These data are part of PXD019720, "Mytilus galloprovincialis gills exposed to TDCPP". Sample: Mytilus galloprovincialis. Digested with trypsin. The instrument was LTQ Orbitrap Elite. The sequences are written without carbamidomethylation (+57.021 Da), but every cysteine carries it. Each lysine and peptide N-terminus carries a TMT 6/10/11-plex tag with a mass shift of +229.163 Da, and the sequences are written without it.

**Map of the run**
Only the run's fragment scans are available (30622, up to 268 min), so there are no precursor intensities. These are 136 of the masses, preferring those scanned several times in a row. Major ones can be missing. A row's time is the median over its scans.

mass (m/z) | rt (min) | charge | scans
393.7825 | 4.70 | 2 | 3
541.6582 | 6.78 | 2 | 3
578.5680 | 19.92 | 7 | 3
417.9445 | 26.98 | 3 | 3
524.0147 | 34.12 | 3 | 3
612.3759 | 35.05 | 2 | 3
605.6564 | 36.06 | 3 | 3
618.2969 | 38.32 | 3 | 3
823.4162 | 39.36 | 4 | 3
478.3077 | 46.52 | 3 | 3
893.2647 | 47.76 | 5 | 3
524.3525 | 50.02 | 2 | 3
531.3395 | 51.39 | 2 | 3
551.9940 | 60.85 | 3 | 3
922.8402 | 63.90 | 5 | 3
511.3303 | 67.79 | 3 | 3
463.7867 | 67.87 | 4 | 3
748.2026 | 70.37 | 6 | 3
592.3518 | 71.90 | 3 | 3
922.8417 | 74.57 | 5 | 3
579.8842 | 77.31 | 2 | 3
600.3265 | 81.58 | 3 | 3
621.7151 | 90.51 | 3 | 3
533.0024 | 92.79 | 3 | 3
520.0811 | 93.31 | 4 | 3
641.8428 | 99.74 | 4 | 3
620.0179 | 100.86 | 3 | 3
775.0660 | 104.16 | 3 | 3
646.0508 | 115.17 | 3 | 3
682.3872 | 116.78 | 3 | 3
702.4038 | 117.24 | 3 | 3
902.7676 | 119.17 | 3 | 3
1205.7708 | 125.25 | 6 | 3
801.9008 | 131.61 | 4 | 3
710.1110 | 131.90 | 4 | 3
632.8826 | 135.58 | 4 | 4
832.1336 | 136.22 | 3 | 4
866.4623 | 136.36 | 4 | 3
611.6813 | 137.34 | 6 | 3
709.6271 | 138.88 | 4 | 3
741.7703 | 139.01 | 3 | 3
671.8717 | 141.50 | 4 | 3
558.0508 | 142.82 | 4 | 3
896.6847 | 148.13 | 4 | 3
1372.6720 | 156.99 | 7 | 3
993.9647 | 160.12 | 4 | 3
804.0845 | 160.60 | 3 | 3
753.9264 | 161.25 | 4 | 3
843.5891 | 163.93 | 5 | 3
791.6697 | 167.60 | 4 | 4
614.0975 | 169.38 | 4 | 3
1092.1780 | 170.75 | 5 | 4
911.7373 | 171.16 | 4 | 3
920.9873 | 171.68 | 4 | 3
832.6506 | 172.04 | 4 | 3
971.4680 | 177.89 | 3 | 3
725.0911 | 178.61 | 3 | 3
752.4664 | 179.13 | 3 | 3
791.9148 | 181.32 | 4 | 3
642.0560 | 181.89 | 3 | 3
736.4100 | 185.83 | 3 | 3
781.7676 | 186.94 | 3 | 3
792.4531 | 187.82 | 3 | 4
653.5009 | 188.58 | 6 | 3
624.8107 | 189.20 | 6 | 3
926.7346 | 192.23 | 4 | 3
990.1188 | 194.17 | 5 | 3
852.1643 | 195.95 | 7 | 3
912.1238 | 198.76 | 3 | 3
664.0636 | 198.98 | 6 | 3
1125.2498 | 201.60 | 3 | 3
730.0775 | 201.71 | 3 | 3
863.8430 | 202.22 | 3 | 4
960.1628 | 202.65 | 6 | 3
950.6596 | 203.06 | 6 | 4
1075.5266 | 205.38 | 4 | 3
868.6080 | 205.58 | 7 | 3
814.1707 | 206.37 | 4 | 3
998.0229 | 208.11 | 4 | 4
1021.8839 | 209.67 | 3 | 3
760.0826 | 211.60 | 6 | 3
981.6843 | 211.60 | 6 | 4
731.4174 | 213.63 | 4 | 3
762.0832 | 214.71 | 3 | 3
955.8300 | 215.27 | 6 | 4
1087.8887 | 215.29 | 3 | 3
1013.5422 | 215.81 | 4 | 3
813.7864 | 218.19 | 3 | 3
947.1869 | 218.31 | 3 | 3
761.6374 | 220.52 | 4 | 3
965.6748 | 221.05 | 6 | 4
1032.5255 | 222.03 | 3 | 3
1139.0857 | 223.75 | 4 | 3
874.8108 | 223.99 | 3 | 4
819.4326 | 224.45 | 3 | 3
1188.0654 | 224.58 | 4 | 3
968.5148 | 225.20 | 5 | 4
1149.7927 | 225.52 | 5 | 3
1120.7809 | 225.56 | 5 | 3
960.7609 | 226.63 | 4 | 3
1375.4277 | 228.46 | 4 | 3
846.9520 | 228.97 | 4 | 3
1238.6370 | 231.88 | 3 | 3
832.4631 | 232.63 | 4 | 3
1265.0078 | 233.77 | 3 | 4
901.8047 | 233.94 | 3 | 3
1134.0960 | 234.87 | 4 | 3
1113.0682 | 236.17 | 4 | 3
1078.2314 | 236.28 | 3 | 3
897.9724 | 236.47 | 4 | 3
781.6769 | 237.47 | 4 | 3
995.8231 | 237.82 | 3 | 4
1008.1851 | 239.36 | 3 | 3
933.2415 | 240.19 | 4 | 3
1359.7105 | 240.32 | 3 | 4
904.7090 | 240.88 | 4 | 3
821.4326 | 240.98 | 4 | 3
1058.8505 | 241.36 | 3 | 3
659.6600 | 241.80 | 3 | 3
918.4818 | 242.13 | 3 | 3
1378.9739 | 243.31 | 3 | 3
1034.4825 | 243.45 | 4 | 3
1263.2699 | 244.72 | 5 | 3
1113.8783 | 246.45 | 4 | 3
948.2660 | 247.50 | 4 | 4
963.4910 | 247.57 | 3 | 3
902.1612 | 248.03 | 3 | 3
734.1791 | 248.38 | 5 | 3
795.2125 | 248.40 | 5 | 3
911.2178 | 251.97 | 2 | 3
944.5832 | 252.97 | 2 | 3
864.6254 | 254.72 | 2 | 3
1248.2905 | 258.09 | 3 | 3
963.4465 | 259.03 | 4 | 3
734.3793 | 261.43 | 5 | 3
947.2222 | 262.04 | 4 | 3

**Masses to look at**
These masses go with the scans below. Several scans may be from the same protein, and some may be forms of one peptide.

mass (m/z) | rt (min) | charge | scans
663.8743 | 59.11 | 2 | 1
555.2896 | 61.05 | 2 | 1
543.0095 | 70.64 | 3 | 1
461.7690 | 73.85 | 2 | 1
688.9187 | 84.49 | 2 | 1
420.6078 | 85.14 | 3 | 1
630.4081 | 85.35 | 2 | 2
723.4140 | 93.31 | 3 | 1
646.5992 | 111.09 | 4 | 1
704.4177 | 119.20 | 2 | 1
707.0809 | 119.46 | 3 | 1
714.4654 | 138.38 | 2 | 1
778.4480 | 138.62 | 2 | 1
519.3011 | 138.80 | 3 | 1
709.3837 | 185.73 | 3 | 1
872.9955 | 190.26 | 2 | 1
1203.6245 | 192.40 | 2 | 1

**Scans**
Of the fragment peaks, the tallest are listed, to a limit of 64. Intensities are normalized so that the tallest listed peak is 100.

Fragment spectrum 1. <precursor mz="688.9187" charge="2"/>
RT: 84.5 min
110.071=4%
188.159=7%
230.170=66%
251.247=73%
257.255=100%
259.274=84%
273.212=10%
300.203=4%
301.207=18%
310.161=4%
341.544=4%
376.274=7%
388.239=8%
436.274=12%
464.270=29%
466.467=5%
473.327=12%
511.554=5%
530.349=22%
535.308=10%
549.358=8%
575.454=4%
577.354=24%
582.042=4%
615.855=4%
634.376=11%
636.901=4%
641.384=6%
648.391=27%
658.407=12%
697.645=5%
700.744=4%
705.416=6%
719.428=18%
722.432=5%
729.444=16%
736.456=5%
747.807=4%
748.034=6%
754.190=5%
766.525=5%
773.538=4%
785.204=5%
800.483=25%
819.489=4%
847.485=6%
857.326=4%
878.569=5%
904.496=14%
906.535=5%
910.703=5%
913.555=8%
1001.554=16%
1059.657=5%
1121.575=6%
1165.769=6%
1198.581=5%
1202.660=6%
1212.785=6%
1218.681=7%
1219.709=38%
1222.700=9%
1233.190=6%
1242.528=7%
Proposed peptides: {"AYIAAQGPK": "99%"}
Source protein: protein-tyrosine-phosphatase (MGAL_10B012446, A0A8B6FA26)
Labelled peaks:
ion	m/z
intact tag	230.170
a1	273.212
b1	301.207
y1	376.274
a2	436.274
b2	464.270
y2	473.327
y3	530.349
a3	549.358
b3	577.354
y4-NH3	641.384
b4	648.391
y4	658.407
b5	719.428
y5	729.444
y6	800.483
a6	819.489
b6	847.485
b8	1001.554
Likely interfering peptide: SAFVAKPPSEQSK (3+), giving b2 388.239, b3 535.308, b4 634.376, b5 705.416, y6 904.496

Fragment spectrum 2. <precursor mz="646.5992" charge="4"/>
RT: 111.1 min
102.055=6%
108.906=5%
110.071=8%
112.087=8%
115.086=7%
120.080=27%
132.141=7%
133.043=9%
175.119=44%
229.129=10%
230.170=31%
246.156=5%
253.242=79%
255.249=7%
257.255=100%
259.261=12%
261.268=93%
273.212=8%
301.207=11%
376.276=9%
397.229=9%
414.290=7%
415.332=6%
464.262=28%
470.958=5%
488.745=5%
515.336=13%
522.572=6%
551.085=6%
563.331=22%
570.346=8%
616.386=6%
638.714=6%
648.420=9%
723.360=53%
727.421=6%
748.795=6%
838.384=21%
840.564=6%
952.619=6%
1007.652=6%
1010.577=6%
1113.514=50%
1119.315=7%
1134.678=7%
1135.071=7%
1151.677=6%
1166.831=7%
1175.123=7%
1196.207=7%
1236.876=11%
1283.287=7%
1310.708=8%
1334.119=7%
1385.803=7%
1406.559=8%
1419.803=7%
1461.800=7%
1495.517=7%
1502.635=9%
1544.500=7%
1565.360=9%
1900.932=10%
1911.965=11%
Proposed peptides: {"ALTTERPKDFQDCVAFAR": "99%"}
Source protein: E1 ubiquitin-activating enzyme (MGAL_10B049942, A0A8B6GA99)
Labelled peaks:
ion	m/z
immonium E	102.055
immonium R-NH3	112.087
immonium F	120.080
immonium C(cam)	133.043
y1	175.119
y2-NH3	229.129
intact tag	230.170
y2	246.156
a1	273.212
b1	301.207
b2	414.290
y4	464.262
b3	515.336
y5	563.331
int PKD	570.346
b4	616.386
y6	723.360
b5-H2O	727.421
y7	838.384
y9	1113.514

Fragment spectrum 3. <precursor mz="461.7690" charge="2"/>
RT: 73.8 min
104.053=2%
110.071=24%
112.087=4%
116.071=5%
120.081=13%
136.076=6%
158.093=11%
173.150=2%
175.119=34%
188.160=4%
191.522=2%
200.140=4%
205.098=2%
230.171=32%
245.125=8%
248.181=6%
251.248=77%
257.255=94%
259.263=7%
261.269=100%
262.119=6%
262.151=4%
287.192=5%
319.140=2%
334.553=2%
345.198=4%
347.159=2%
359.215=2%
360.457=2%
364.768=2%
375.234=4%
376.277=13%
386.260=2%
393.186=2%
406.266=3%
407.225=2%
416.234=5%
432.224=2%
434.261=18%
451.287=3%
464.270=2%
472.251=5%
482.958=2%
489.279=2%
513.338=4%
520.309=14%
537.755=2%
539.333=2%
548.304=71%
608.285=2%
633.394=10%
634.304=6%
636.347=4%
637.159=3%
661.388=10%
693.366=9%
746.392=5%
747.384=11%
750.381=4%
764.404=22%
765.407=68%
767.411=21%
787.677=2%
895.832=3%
Proposed peptides: {"GGGFLSR": "90%"}
Source protein: GMP phosphodiesterase delta subunit domain-containing protein (MGAL_10B008839, A0A8B6DU03)
Labelled peaks:
ion	m/z
immonium R-NH3	112.087
immonium F	120.081
y1-NH3	158.093
y1	175.119
intact tag	230.171
y2-NH3	245.125
int GGF	262.119
y2	262.151
b1	287.192
y3	375.234
a4	520.309
b4	548.304
a5	633.394
y6	636.347
b5	661.388

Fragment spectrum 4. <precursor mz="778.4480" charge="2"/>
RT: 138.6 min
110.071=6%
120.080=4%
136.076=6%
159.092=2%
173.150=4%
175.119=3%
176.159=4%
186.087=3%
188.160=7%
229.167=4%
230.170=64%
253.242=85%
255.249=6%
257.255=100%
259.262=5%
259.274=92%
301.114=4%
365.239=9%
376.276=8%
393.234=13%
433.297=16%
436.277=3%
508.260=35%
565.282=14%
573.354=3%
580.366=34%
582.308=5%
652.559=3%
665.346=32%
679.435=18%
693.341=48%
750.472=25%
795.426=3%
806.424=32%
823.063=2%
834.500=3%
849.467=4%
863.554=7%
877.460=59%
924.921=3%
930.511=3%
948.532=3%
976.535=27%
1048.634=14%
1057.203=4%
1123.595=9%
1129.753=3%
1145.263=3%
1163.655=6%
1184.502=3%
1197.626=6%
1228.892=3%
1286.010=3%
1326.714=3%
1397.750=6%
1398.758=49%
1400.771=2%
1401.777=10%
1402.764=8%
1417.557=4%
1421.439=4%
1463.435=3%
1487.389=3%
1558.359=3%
Proposed peptides: {"YDGQIAVFGK": "99%"}
Source protein: E1 ubiquitin-activating enzyme (MGAL_10B049942, A0A8B6GA99)
Labelled peaks:
ion	m/z
immonium F	120.080
immonium Y	136.076
int GQ	186.087
intact tag	230.170
int DGQ	301.114
a1	365.239
y1	376.276
b1	393.234
y2	433.297
b2	508.260
b3	565.282
y3	580.366
a4	665.346
y4	679.435
b4	693.341
y5	750.472
b5	806.424
a6	849.467
y6	863.554
b6	877.460
a7	948.532
b7	976.535
y8	1048.634
b8	1123.595
y9	1163.655

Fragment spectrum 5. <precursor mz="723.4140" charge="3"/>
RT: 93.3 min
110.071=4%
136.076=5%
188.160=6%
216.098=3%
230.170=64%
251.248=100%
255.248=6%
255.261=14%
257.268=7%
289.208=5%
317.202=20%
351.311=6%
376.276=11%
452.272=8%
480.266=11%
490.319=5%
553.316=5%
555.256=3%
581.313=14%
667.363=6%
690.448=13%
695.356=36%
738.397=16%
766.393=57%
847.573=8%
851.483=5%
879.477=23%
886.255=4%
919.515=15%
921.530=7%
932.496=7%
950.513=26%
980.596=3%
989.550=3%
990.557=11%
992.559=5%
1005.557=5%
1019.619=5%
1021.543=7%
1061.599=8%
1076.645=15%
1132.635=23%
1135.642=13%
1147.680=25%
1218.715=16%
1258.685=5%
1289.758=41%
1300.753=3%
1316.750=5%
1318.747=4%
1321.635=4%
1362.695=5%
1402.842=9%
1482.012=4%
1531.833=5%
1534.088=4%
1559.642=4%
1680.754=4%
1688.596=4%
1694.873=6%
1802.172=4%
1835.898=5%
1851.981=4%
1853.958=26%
Proposed peptides: {"SYTNAIAAAGGDKNK": "99%"}
Source protein: Uncharacterized protein (MGAL_10B002075, A0A8B6DMK9)
Labelled peaks:
ion	m/z
immonium Y	136.076
int TN	216.098
intact tag	230.170
a1	289.208
b1	317.202
y1	376.276
a2	452.272
b2	480.266
y2	490.319
a3	553.316
b3	581.313
a4	667.363
b4	695.356
a5	738.397
b5	766.393
y3	847.573
a6	851.483
b6	879.477
b7-H2O	932.496
b7	950.513
y5	1019.619
b8	1021.543
y6	1076.645
y7	1147.680
y8	1218.715
y9	1289.758
y10	1402.842

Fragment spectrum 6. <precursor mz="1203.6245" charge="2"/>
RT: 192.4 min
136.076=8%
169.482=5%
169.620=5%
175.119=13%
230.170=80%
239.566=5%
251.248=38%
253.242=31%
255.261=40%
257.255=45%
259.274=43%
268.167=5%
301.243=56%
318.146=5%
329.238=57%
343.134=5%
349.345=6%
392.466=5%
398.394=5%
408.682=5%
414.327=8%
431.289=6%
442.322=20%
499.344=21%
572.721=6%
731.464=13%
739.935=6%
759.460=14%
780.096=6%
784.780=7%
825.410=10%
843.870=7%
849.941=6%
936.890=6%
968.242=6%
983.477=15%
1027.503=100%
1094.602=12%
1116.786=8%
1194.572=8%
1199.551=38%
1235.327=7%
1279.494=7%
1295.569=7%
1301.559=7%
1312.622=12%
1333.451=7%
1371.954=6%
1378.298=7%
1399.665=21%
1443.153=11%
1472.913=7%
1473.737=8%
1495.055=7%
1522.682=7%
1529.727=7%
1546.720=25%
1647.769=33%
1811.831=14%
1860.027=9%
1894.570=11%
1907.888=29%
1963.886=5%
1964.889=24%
Proposed peptides: {"VLGPYTFSIGDTTGLSTYER": "99%"}
Source protein: E1 ubiquitin-activating enzyme (MGAL_10B049942, A0A8B6GA99)
Labelled peaks:
ion	m/z
immonium Y	136.076
y1	175.119
intact tag	230.170
int LGP	268.167
a1	301.243
int GPY	318.146
b1	329.238
a2	414.327
b2	442.322
b3	499.344
a5	731.464
b5	759.460
y7	825.410
y9	1027.503
b8	1094.602
y11	1199.551
y12	1312.622
y13	1399.665
y14-NH3	1529.727
y14	1546.720
y15	1647.769
y17	1907.888
y18	1964.889

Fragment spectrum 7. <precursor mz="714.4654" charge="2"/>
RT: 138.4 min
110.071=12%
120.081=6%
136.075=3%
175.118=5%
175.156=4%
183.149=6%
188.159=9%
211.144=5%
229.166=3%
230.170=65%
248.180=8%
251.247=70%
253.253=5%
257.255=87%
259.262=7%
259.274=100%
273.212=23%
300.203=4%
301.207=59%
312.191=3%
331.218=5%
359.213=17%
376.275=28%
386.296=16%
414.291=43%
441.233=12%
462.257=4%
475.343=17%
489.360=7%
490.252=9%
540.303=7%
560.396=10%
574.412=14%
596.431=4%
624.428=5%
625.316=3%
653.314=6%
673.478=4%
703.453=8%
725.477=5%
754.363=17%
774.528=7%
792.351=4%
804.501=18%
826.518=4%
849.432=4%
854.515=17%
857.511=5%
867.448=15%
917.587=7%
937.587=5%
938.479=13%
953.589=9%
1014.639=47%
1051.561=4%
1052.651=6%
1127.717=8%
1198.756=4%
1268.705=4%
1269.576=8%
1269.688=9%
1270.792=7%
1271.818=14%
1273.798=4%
Proposed peptides: {"ALPLTEVVK": "99%"}
Source protein: E1 ubiquitin-activating enzyme (MGAL_10B049942, A0A8B6GA99)
Labelled peaks:
ion	m/z
intact tag	230.170
a1	273.212
b1	301.207
int PLT	312.191
y1	376.275
a2	386.296
b2	414.291
int PLTE	441.233
y2	475.343
int PLTEV	540.303
y3	574.412
a4	596.431
b4	624.428
y4	703.453
b5	725.477
y5	804.501
a6	826.518
b6	854.515
y6	917.587
b7	953.589
y7	1014.639
b8	1052.651
y8	1127.717
Likely interfering peptide: EMYTLALK (2+), giving y2 489.360, b2 490.252, y3 560.396, b3 653.314, y4 673.478, b4 754.363, y5 774.528, b5 867.448, y6 937.587, b6 938.479

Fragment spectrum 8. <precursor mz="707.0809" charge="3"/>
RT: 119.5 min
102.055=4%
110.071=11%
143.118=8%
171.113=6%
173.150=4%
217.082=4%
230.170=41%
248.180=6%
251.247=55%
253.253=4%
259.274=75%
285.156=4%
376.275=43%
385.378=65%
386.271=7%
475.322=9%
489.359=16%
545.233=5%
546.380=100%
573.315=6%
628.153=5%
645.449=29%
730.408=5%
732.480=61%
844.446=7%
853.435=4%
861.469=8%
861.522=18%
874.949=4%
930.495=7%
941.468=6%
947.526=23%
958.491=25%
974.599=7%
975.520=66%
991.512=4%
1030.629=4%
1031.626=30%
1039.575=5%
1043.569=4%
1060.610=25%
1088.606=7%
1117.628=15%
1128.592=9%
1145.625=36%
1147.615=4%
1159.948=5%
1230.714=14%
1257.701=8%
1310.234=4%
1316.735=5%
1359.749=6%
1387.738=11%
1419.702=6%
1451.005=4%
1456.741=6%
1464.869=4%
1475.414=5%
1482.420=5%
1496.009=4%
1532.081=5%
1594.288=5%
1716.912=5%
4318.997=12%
Proposed peptides: {"RPYTNNIGLESVGLK": "99%"}
Source protein: Dihydrolipoyl dehydrogenase (MGAL_10B044191, A0A8B6DQH5)
Labelled peaks:
ion	m/z
immonium E	102.055
int IG-CO	143.118
int IG	171.113
int ES	217.082
intact tag	230.170
int NIG	285.156
y1	376.275
b1	386.271
y2	489.359
y3	546.380
b8^2	573.315
y4	645.449
b4-NH3	730.408
y5	732.480
b5-NH3	844.446
b5	861.469
y6	861.522
a6	947.526
b6-NH3	958.491
y7	974.599
b6	975.520
y8	1031.626
a7	1060.610
b7	1088.606
a8	1117.628
b8-NH3	1128.592
b8	1145.625
a10	1359.749
b10	1387.738

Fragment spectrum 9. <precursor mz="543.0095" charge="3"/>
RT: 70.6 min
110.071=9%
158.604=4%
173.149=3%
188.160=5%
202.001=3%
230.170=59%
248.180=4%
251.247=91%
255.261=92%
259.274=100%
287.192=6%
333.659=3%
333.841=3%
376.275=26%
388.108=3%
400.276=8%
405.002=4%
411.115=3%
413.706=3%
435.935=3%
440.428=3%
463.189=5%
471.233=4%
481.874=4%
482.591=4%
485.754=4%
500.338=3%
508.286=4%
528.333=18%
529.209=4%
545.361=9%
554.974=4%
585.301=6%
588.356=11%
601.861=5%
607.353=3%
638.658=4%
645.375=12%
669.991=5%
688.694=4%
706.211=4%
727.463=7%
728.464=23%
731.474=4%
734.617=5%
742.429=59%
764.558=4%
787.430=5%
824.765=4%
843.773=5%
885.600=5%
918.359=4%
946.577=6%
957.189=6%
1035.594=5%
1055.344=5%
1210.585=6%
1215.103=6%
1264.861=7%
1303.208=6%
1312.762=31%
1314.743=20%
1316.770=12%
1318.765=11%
Proposed peptides: {"GLQKPGPDK": "99%"}
Source protein: Sorbin and SH3 domain containing 1 (MGAL_10B011021, A0A8B6EZ96)
Labelled peaks:
ion	m/z
intact tag	230.170
b1	287.192
y1	376.275
b2	400.276
a3	500.338
b3	528.333
y3	588.356
y4	645.375
y5	742.429
b4	885.600

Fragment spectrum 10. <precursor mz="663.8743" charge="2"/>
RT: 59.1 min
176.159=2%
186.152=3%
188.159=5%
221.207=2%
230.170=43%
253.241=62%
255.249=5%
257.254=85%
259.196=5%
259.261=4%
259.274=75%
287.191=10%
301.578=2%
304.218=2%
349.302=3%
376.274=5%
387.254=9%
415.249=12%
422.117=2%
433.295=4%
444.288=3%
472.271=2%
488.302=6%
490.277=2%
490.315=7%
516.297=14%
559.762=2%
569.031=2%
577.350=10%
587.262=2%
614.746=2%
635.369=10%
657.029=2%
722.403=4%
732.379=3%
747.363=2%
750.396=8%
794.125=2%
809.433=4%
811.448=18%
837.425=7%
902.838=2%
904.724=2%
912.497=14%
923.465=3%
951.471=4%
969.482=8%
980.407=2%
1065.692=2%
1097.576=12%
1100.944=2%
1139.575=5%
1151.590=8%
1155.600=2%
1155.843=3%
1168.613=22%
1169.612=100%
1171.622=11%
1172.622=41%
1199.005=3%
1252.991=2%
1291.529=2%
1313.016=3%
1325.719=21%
Proposed peptides: {"GQTFSSGGK": "99%"}
Source protein: phosphoglucomutase (alpha-D-glucose-1,6-bisphosphate-dependent) (MGAL_10B086985, A0A8B6GQR1)
Labelled peaks:
ion	m/z
intact tag	230.170
a1	259.196
b1	287.191
y1	376.274
a2	387.254
b2	415.249
y2	433.295
a3	488.302
y3	490.315
b3	516.297
y4	577.350
a5	722.403
b5-H2O	732.379
b5	750.396
a6	809.433
y6	811.448
b6	837.425
y7	912.497
b8	951.471

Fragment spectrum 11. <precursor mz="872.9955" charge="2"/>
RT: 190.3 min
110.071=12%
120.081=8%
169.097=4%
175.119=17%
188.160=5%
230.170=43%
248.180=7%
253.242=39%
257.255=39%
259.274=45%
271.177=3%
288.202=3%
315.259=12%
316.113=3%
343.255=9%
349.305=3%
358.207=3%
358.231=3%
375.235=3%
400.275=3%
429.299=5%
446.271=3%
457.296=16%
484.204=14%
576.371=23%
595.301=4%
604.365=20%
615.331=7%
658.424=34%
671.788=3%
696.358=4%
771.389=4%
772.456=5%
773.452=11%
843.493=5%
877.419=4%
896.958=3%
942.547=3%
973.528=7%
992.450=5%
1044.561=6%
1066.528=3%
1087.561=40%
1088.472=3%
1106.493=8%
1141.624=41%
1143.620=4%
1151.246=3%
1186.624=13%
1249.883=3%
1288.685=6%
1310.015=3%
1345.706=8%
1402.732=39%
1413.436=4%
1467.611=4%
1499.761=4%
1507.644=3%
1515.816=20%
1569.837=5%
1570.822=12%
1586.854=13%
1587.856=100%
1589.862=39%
Proposed peptides: {"LGGFPAAEDVIASIR": "99%"}
Source protein: Selenoprotein W-related protein (MGAL_10B004059, A0A8B6EGA8)
Labelled peaks:
ion	m/z
immonium F	120.081
y1	175.119
intact tag	230.170
y2-NH3	271.177
y2	288.202
a1	315.259
int AED	316.113
b1	343.255
y3-NH3	358.207
y3	375.235
b2	400.275
a3	429.299
y4	446.271
b3	457.296
int PAAED	484.204
a4	576.371
b4	604.365
y6	658.424
b6	772.456
y7	773.452
b7	843.493
y9	973.528
y10	1044.561
b9	1087.561
y11	1141.624
b10	1186.624
y12	1288.685
y13	1345.706
y14	1402.732

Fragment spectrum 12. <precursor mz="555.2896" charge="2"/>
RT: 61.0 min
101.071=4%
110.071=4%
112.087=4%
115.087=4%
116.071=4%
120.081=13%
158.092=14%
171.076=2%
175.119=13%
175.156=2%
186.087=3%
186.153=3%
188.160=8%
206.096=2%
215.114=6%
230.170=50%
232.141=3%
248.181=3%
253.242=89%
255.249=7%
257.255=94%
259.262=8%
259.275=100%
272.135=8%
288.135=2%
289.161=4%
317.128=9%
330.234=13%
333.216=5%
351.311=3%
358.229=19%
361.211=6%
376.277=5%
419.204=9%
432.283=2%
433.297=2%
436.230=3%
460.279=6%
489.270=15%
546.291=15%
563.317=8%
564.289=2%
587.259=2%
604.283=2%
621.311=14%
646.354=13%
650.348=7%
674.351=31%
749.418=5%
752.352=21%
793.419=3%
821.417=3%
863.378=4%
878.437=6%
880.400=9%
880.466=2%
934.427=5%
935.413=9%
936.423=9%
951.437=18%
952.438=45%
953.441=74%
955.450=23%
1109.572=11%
Proposed peptides: {"QMGQFGGR": "99%"}
Source protein: Nucleolin (MGAL_10B010794, A0A8B6CDF0)
Labelled peaks:
ion	m/z
immonium Q	101.071
immonium R-NH3	112.087
immonium F	120.081
y1-NH3	158.092
y1	175.119
y2-NH3	215.114
intact tag	230.170
y2	232.141
y3-NH3	272.135
y3	289.161
int MGQ	317.128
a1	330.234
b1	358.229
y4-NH3	419.204
y4	436.230
b2	489.270
b3	546.291
y5	564.289
y6-NH3	604.283
y6	621.311
a4	646.354
b4	674.351
y7	752.352
a5	793.419
b5	821.417
b6	878.437
parent	1109.572

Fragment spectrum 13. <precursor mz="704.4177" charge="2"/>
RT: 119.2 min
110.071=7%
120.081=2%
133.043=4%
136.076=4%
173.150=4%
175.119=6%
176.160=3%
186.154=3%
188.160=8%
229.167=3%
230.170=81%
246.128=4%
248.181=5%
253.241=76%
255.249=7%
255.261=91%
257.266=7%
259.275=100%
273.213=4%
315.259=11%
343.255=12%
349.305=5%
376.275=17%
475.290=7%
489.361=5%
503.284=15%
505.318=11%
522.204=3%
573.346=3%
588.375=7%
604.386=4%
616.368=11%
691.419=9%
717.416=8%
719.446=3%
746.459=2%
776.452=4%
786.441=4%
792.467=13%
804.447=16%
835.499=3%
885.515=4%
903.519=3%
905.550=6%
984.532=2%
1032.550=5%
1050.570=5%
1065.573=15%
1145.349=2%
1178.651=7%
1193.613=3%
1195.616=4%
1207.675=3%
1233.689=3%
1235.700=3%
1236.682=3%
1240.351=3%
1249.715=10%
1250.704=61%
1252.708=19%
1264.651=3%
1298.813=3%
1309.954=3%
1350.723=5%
Proposed peptides: {"LCLTSVEK": "99%"}
Source protein: CARD domain-containing protein (MGAL_10B015405, A0A8B6CGR1)
Labelled peaks:
ion	m/z
immonium C(cam)	133.043
intact tag	230.170
a1	315.259
b1	343.255
y1	376.275
a2	475.290
b2	503.284
y2	505.318
a3	588.375
y3	604.386
b3	616.368
y4	691.419
b4	717.416
a5	776.452
b5-H2O	786.441
y5	792.467
b5	804.447
b6	903.519
y6	905.550
b7	1032.550
y7	1065.573

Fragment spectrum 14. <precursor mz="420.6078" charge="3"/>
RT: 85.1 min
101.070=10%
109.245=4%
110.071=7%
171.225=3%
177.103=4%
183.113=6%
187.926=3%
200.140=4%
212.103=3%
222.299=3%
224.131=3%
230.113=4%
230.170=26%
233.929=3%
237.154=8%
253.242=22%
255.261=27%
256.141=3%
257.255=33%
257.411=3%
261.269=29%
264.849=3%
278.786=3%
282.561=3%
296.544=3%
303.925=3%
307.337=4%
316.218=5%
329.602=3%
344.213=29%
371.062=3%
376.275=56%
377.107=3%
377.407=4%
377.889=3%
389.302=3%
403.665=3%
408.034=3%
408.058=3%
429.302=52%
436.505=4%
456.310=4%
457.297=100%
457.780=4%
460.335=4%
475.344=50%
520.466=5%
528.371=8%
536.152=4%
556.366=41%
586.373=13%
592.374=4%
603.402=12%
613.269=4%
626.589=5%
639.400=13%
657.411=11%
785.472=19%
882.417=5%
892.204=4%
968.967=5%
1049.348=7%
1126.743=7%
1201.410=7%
Proposed peptides: {"GGIVTQVK": "99%"}
Source protein: E1 ubiquitin-activating enzyme (MGAL_10B049942, A0A8B6GA99)
Labelled peaks:
ion	m/z
immonium Q	101.070
int TQ-H2O	212.103
int TQ	230.113
intact tag	230.170
a2	316.218
b2	344.213
y1	376.275
a3	429.302
b3	457.297
y2	475.344
a4	528.371
b4	556.366
y3-NH3	586.373
y3	603.402
b5-H2O	639.400
b5	657.411
b6	785.472

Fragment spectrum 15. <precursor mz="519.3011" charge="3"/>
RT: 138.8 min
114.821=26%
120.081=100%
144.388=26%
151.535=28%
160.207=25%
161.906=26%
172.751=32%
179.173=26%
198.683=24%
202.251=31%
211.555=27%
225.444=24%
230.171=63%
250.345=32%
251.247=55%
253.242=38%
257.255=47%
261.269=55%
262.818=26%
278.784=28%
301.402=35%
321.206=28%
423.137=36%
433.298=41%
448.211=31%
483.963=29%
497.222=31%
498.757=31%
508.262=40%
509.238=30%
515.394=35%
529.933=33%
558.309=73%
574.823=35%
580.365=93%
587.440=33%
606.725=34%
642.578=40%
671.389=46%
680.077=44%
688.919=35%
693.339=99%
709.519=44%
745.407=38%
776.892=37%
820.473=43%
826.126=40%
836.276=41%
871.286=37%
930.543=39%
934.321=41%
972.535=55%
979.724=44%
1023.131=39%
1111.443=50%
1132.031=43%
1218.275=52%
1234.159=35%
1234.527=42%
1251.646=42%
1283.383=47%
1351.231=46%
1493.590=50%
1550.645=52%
The same neutral mass as scan 4, in a different charge state and at about the same time. The peaks in common include that scan's b2, b4, y2 and y3.
Proposed peptides: {"YDGQIAVFGK": "90%"}
Source protein: E1 ubiquitin-activating enzyme (MGAL_10B049942, A0A8B6GA99)
Labelled peaks:
ion	m/z
immonium F	120.081
intact tag	230.171
y2	433.298
b2	508.262
y3	580.365
b4	693.339

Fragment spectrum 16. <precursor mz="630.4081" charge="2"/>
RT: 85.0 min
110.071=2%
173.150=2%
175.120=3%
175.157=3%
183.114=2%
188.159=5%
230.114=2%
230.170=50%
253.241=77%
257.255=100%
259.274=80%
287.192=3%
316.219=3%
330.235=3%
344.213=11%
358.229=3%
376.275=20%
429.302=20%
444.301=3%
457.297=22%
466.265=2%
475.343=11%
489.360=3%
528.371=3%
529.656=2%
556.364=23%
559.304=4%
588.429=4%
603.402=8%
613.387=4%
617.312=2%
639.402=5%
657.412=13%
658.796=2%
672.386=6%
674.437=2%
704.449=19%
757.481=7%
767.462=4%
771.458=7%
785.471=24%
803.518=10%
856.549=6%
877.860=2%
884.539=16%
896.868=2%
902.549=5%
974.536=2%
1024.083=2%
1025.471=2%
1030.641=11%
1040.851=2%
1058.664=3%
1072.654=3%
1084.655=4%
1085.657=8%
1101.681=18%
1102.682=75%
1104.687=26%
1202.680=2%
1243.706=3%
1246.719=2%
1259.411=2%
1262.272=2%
Same neutral mass as scan 14, in a different charge state and at about the same time. Recurring here: that scan's b2, b3, b4, b5, b6, y1, y2 and y3.
Proposed peptides: {"GGIVTQVK": "99%"}
Source protein: E1 ubiquitin-activating enzyme (MGAL_10B049942, A0A8B6GA99)
Labelled peaks:
ion	m/z
intact tag	230.170
b1	287.192
a2	316.219
b2	344.213
y1	376.275
a3	429.302
b3	457.297
y2	475.343
a4	528.371
b4	556.364
y3	603.402
b5-H2O	639.402
b5	657.412
y4	704.449
a6	757.481
b6-H2O	767.462
b6	785.471
y5	803.518
a7	856.549
b7	884.539

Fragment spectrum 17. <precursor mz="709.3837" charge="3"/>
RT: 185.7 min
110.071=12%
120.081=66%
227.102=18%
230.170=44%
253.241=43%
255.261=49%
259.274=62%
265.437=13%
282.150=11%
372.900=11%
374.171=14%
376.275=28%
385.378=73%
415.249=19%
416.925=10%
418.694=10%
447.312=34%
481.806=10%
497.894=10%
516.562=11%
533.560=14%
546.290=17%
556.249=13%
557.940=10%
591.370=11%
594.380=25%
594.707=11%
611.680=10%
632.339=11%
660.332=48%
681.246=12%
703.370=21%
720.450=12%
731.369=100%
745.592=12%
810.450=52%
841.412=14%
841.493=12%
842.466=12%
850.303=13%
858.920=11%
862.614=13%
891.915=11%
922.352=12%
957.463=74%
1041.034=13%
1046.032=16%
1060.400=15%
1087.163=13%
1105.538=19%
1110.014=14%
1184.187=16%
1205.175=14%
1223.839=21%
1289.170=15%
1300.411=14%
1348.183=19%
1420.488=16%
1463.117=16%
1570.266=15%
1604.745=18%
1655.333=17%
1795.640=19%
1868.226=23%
Proposed peptides: {"NAMNAPEFVLTDFAK": "99%"}
Source protein: E1 ubiquitin-activating enzyme (MGAL_10B049942, A0A8B6GA99)
Labelled peaks:
ion	m/z
immonium F	120.081
intact tag	230.170
int PEF	374.171
y1	376.275
b2	415.249
y2	447.312
b3	546.290
y3	594.380
a4	632.339
b4	660.332
a5	703.370
b5	731.369
y5	810.450
b7	957.463

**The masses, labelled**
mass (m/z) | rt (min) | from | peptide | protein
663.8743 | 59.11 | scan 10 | GQTFSSGGK | phosphoglucomutase (alpha-D-glucose-1,6-bisphosphate-dependent) (A0A8B6GQR1)
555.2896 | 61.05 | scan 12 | QMGQFGGR | Nucleolin (A0A8B6CDF0)
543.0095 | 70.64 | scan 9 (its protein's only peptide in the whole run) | GLQKPGPDK | Sorbin and SH3 domain containing 1 (A0A8B6EZ96) (rests on one peptide)
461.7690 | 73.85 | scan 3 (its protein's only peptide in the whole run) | GGGFLSR | GMP phosphodiesterase delta subunit domain-containing protein (A0A8B6DU03) (rests on one peptide)
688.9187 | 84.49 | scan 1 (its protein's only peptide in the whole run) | AYIAAQGPK | protein-tyrosine-phosphatase (A0A8B6FA26) (rests on one peptide)
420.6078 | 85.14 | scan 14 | GGIVTQVK | E1 ubiquitin-activating enzyme (A0A8B6GA99)
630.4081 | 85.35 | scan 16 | GGIVTQVK | E1 ubiquitin-activating enzyme (A0A8B6GA99)
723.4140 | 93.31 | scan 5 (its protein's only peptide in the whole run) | SYTNAIAAAGGDKNK | Uncharacterized protein (A0A8B6DMK9) (rests on one peptide)
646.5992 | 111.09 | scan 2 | ALTTERPKDFQDCVAFAR | E1 ubiquitin-activating enzyme (A0A8B6GA99)
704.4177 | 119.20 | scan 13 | LCLTSVEK | CARD domain-containing protein (A0A8B6CGR1)
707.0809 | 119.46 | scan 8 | RPYTNNIGLESVGLK | Dihydrolipoyl dehydrogenase (A0A8B6DQH5)
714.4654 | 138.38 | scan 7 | ALPLTEVVK | E1 ubiquitin-activating enzyme (A0A8B6GA99)
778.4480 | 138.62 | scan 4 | YDGQIAVFGK | E1 ubiquitin-activating enzyme (A0A8B6GA99)
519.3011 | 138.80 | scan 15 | YDGQIAVFGK | E1 ubiquitin-activating enzyme (A0A8B6GA99)
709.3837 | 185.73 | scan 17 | NAMNAPEFVLTDFAK | E1 ubiquitin-activating enzyme (A0A8B6GA99)
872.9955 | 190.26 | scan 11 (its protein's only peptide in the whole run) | LGGFPAAEDVIASIR | Selenoprotein W-related protein (A0A8B6EGA8) (rests on one peptide)
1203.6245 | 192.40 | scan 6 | VLGPYTFSIGDTTGLSTYER | E1 ubiquitin-activating enzyme (A0A8B6GA99)

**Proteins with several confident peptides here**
- Scans 2, 4, 6, 7, 14, 15, 16 and 17: 6 peptides of E1 ubiquitin-activating enzyme (MGAL_10B049942, A0A8B6GA99). These scans cover residues 249-276, 288-302, 431-440, 673-690 and 991-999 of its 1039 residues.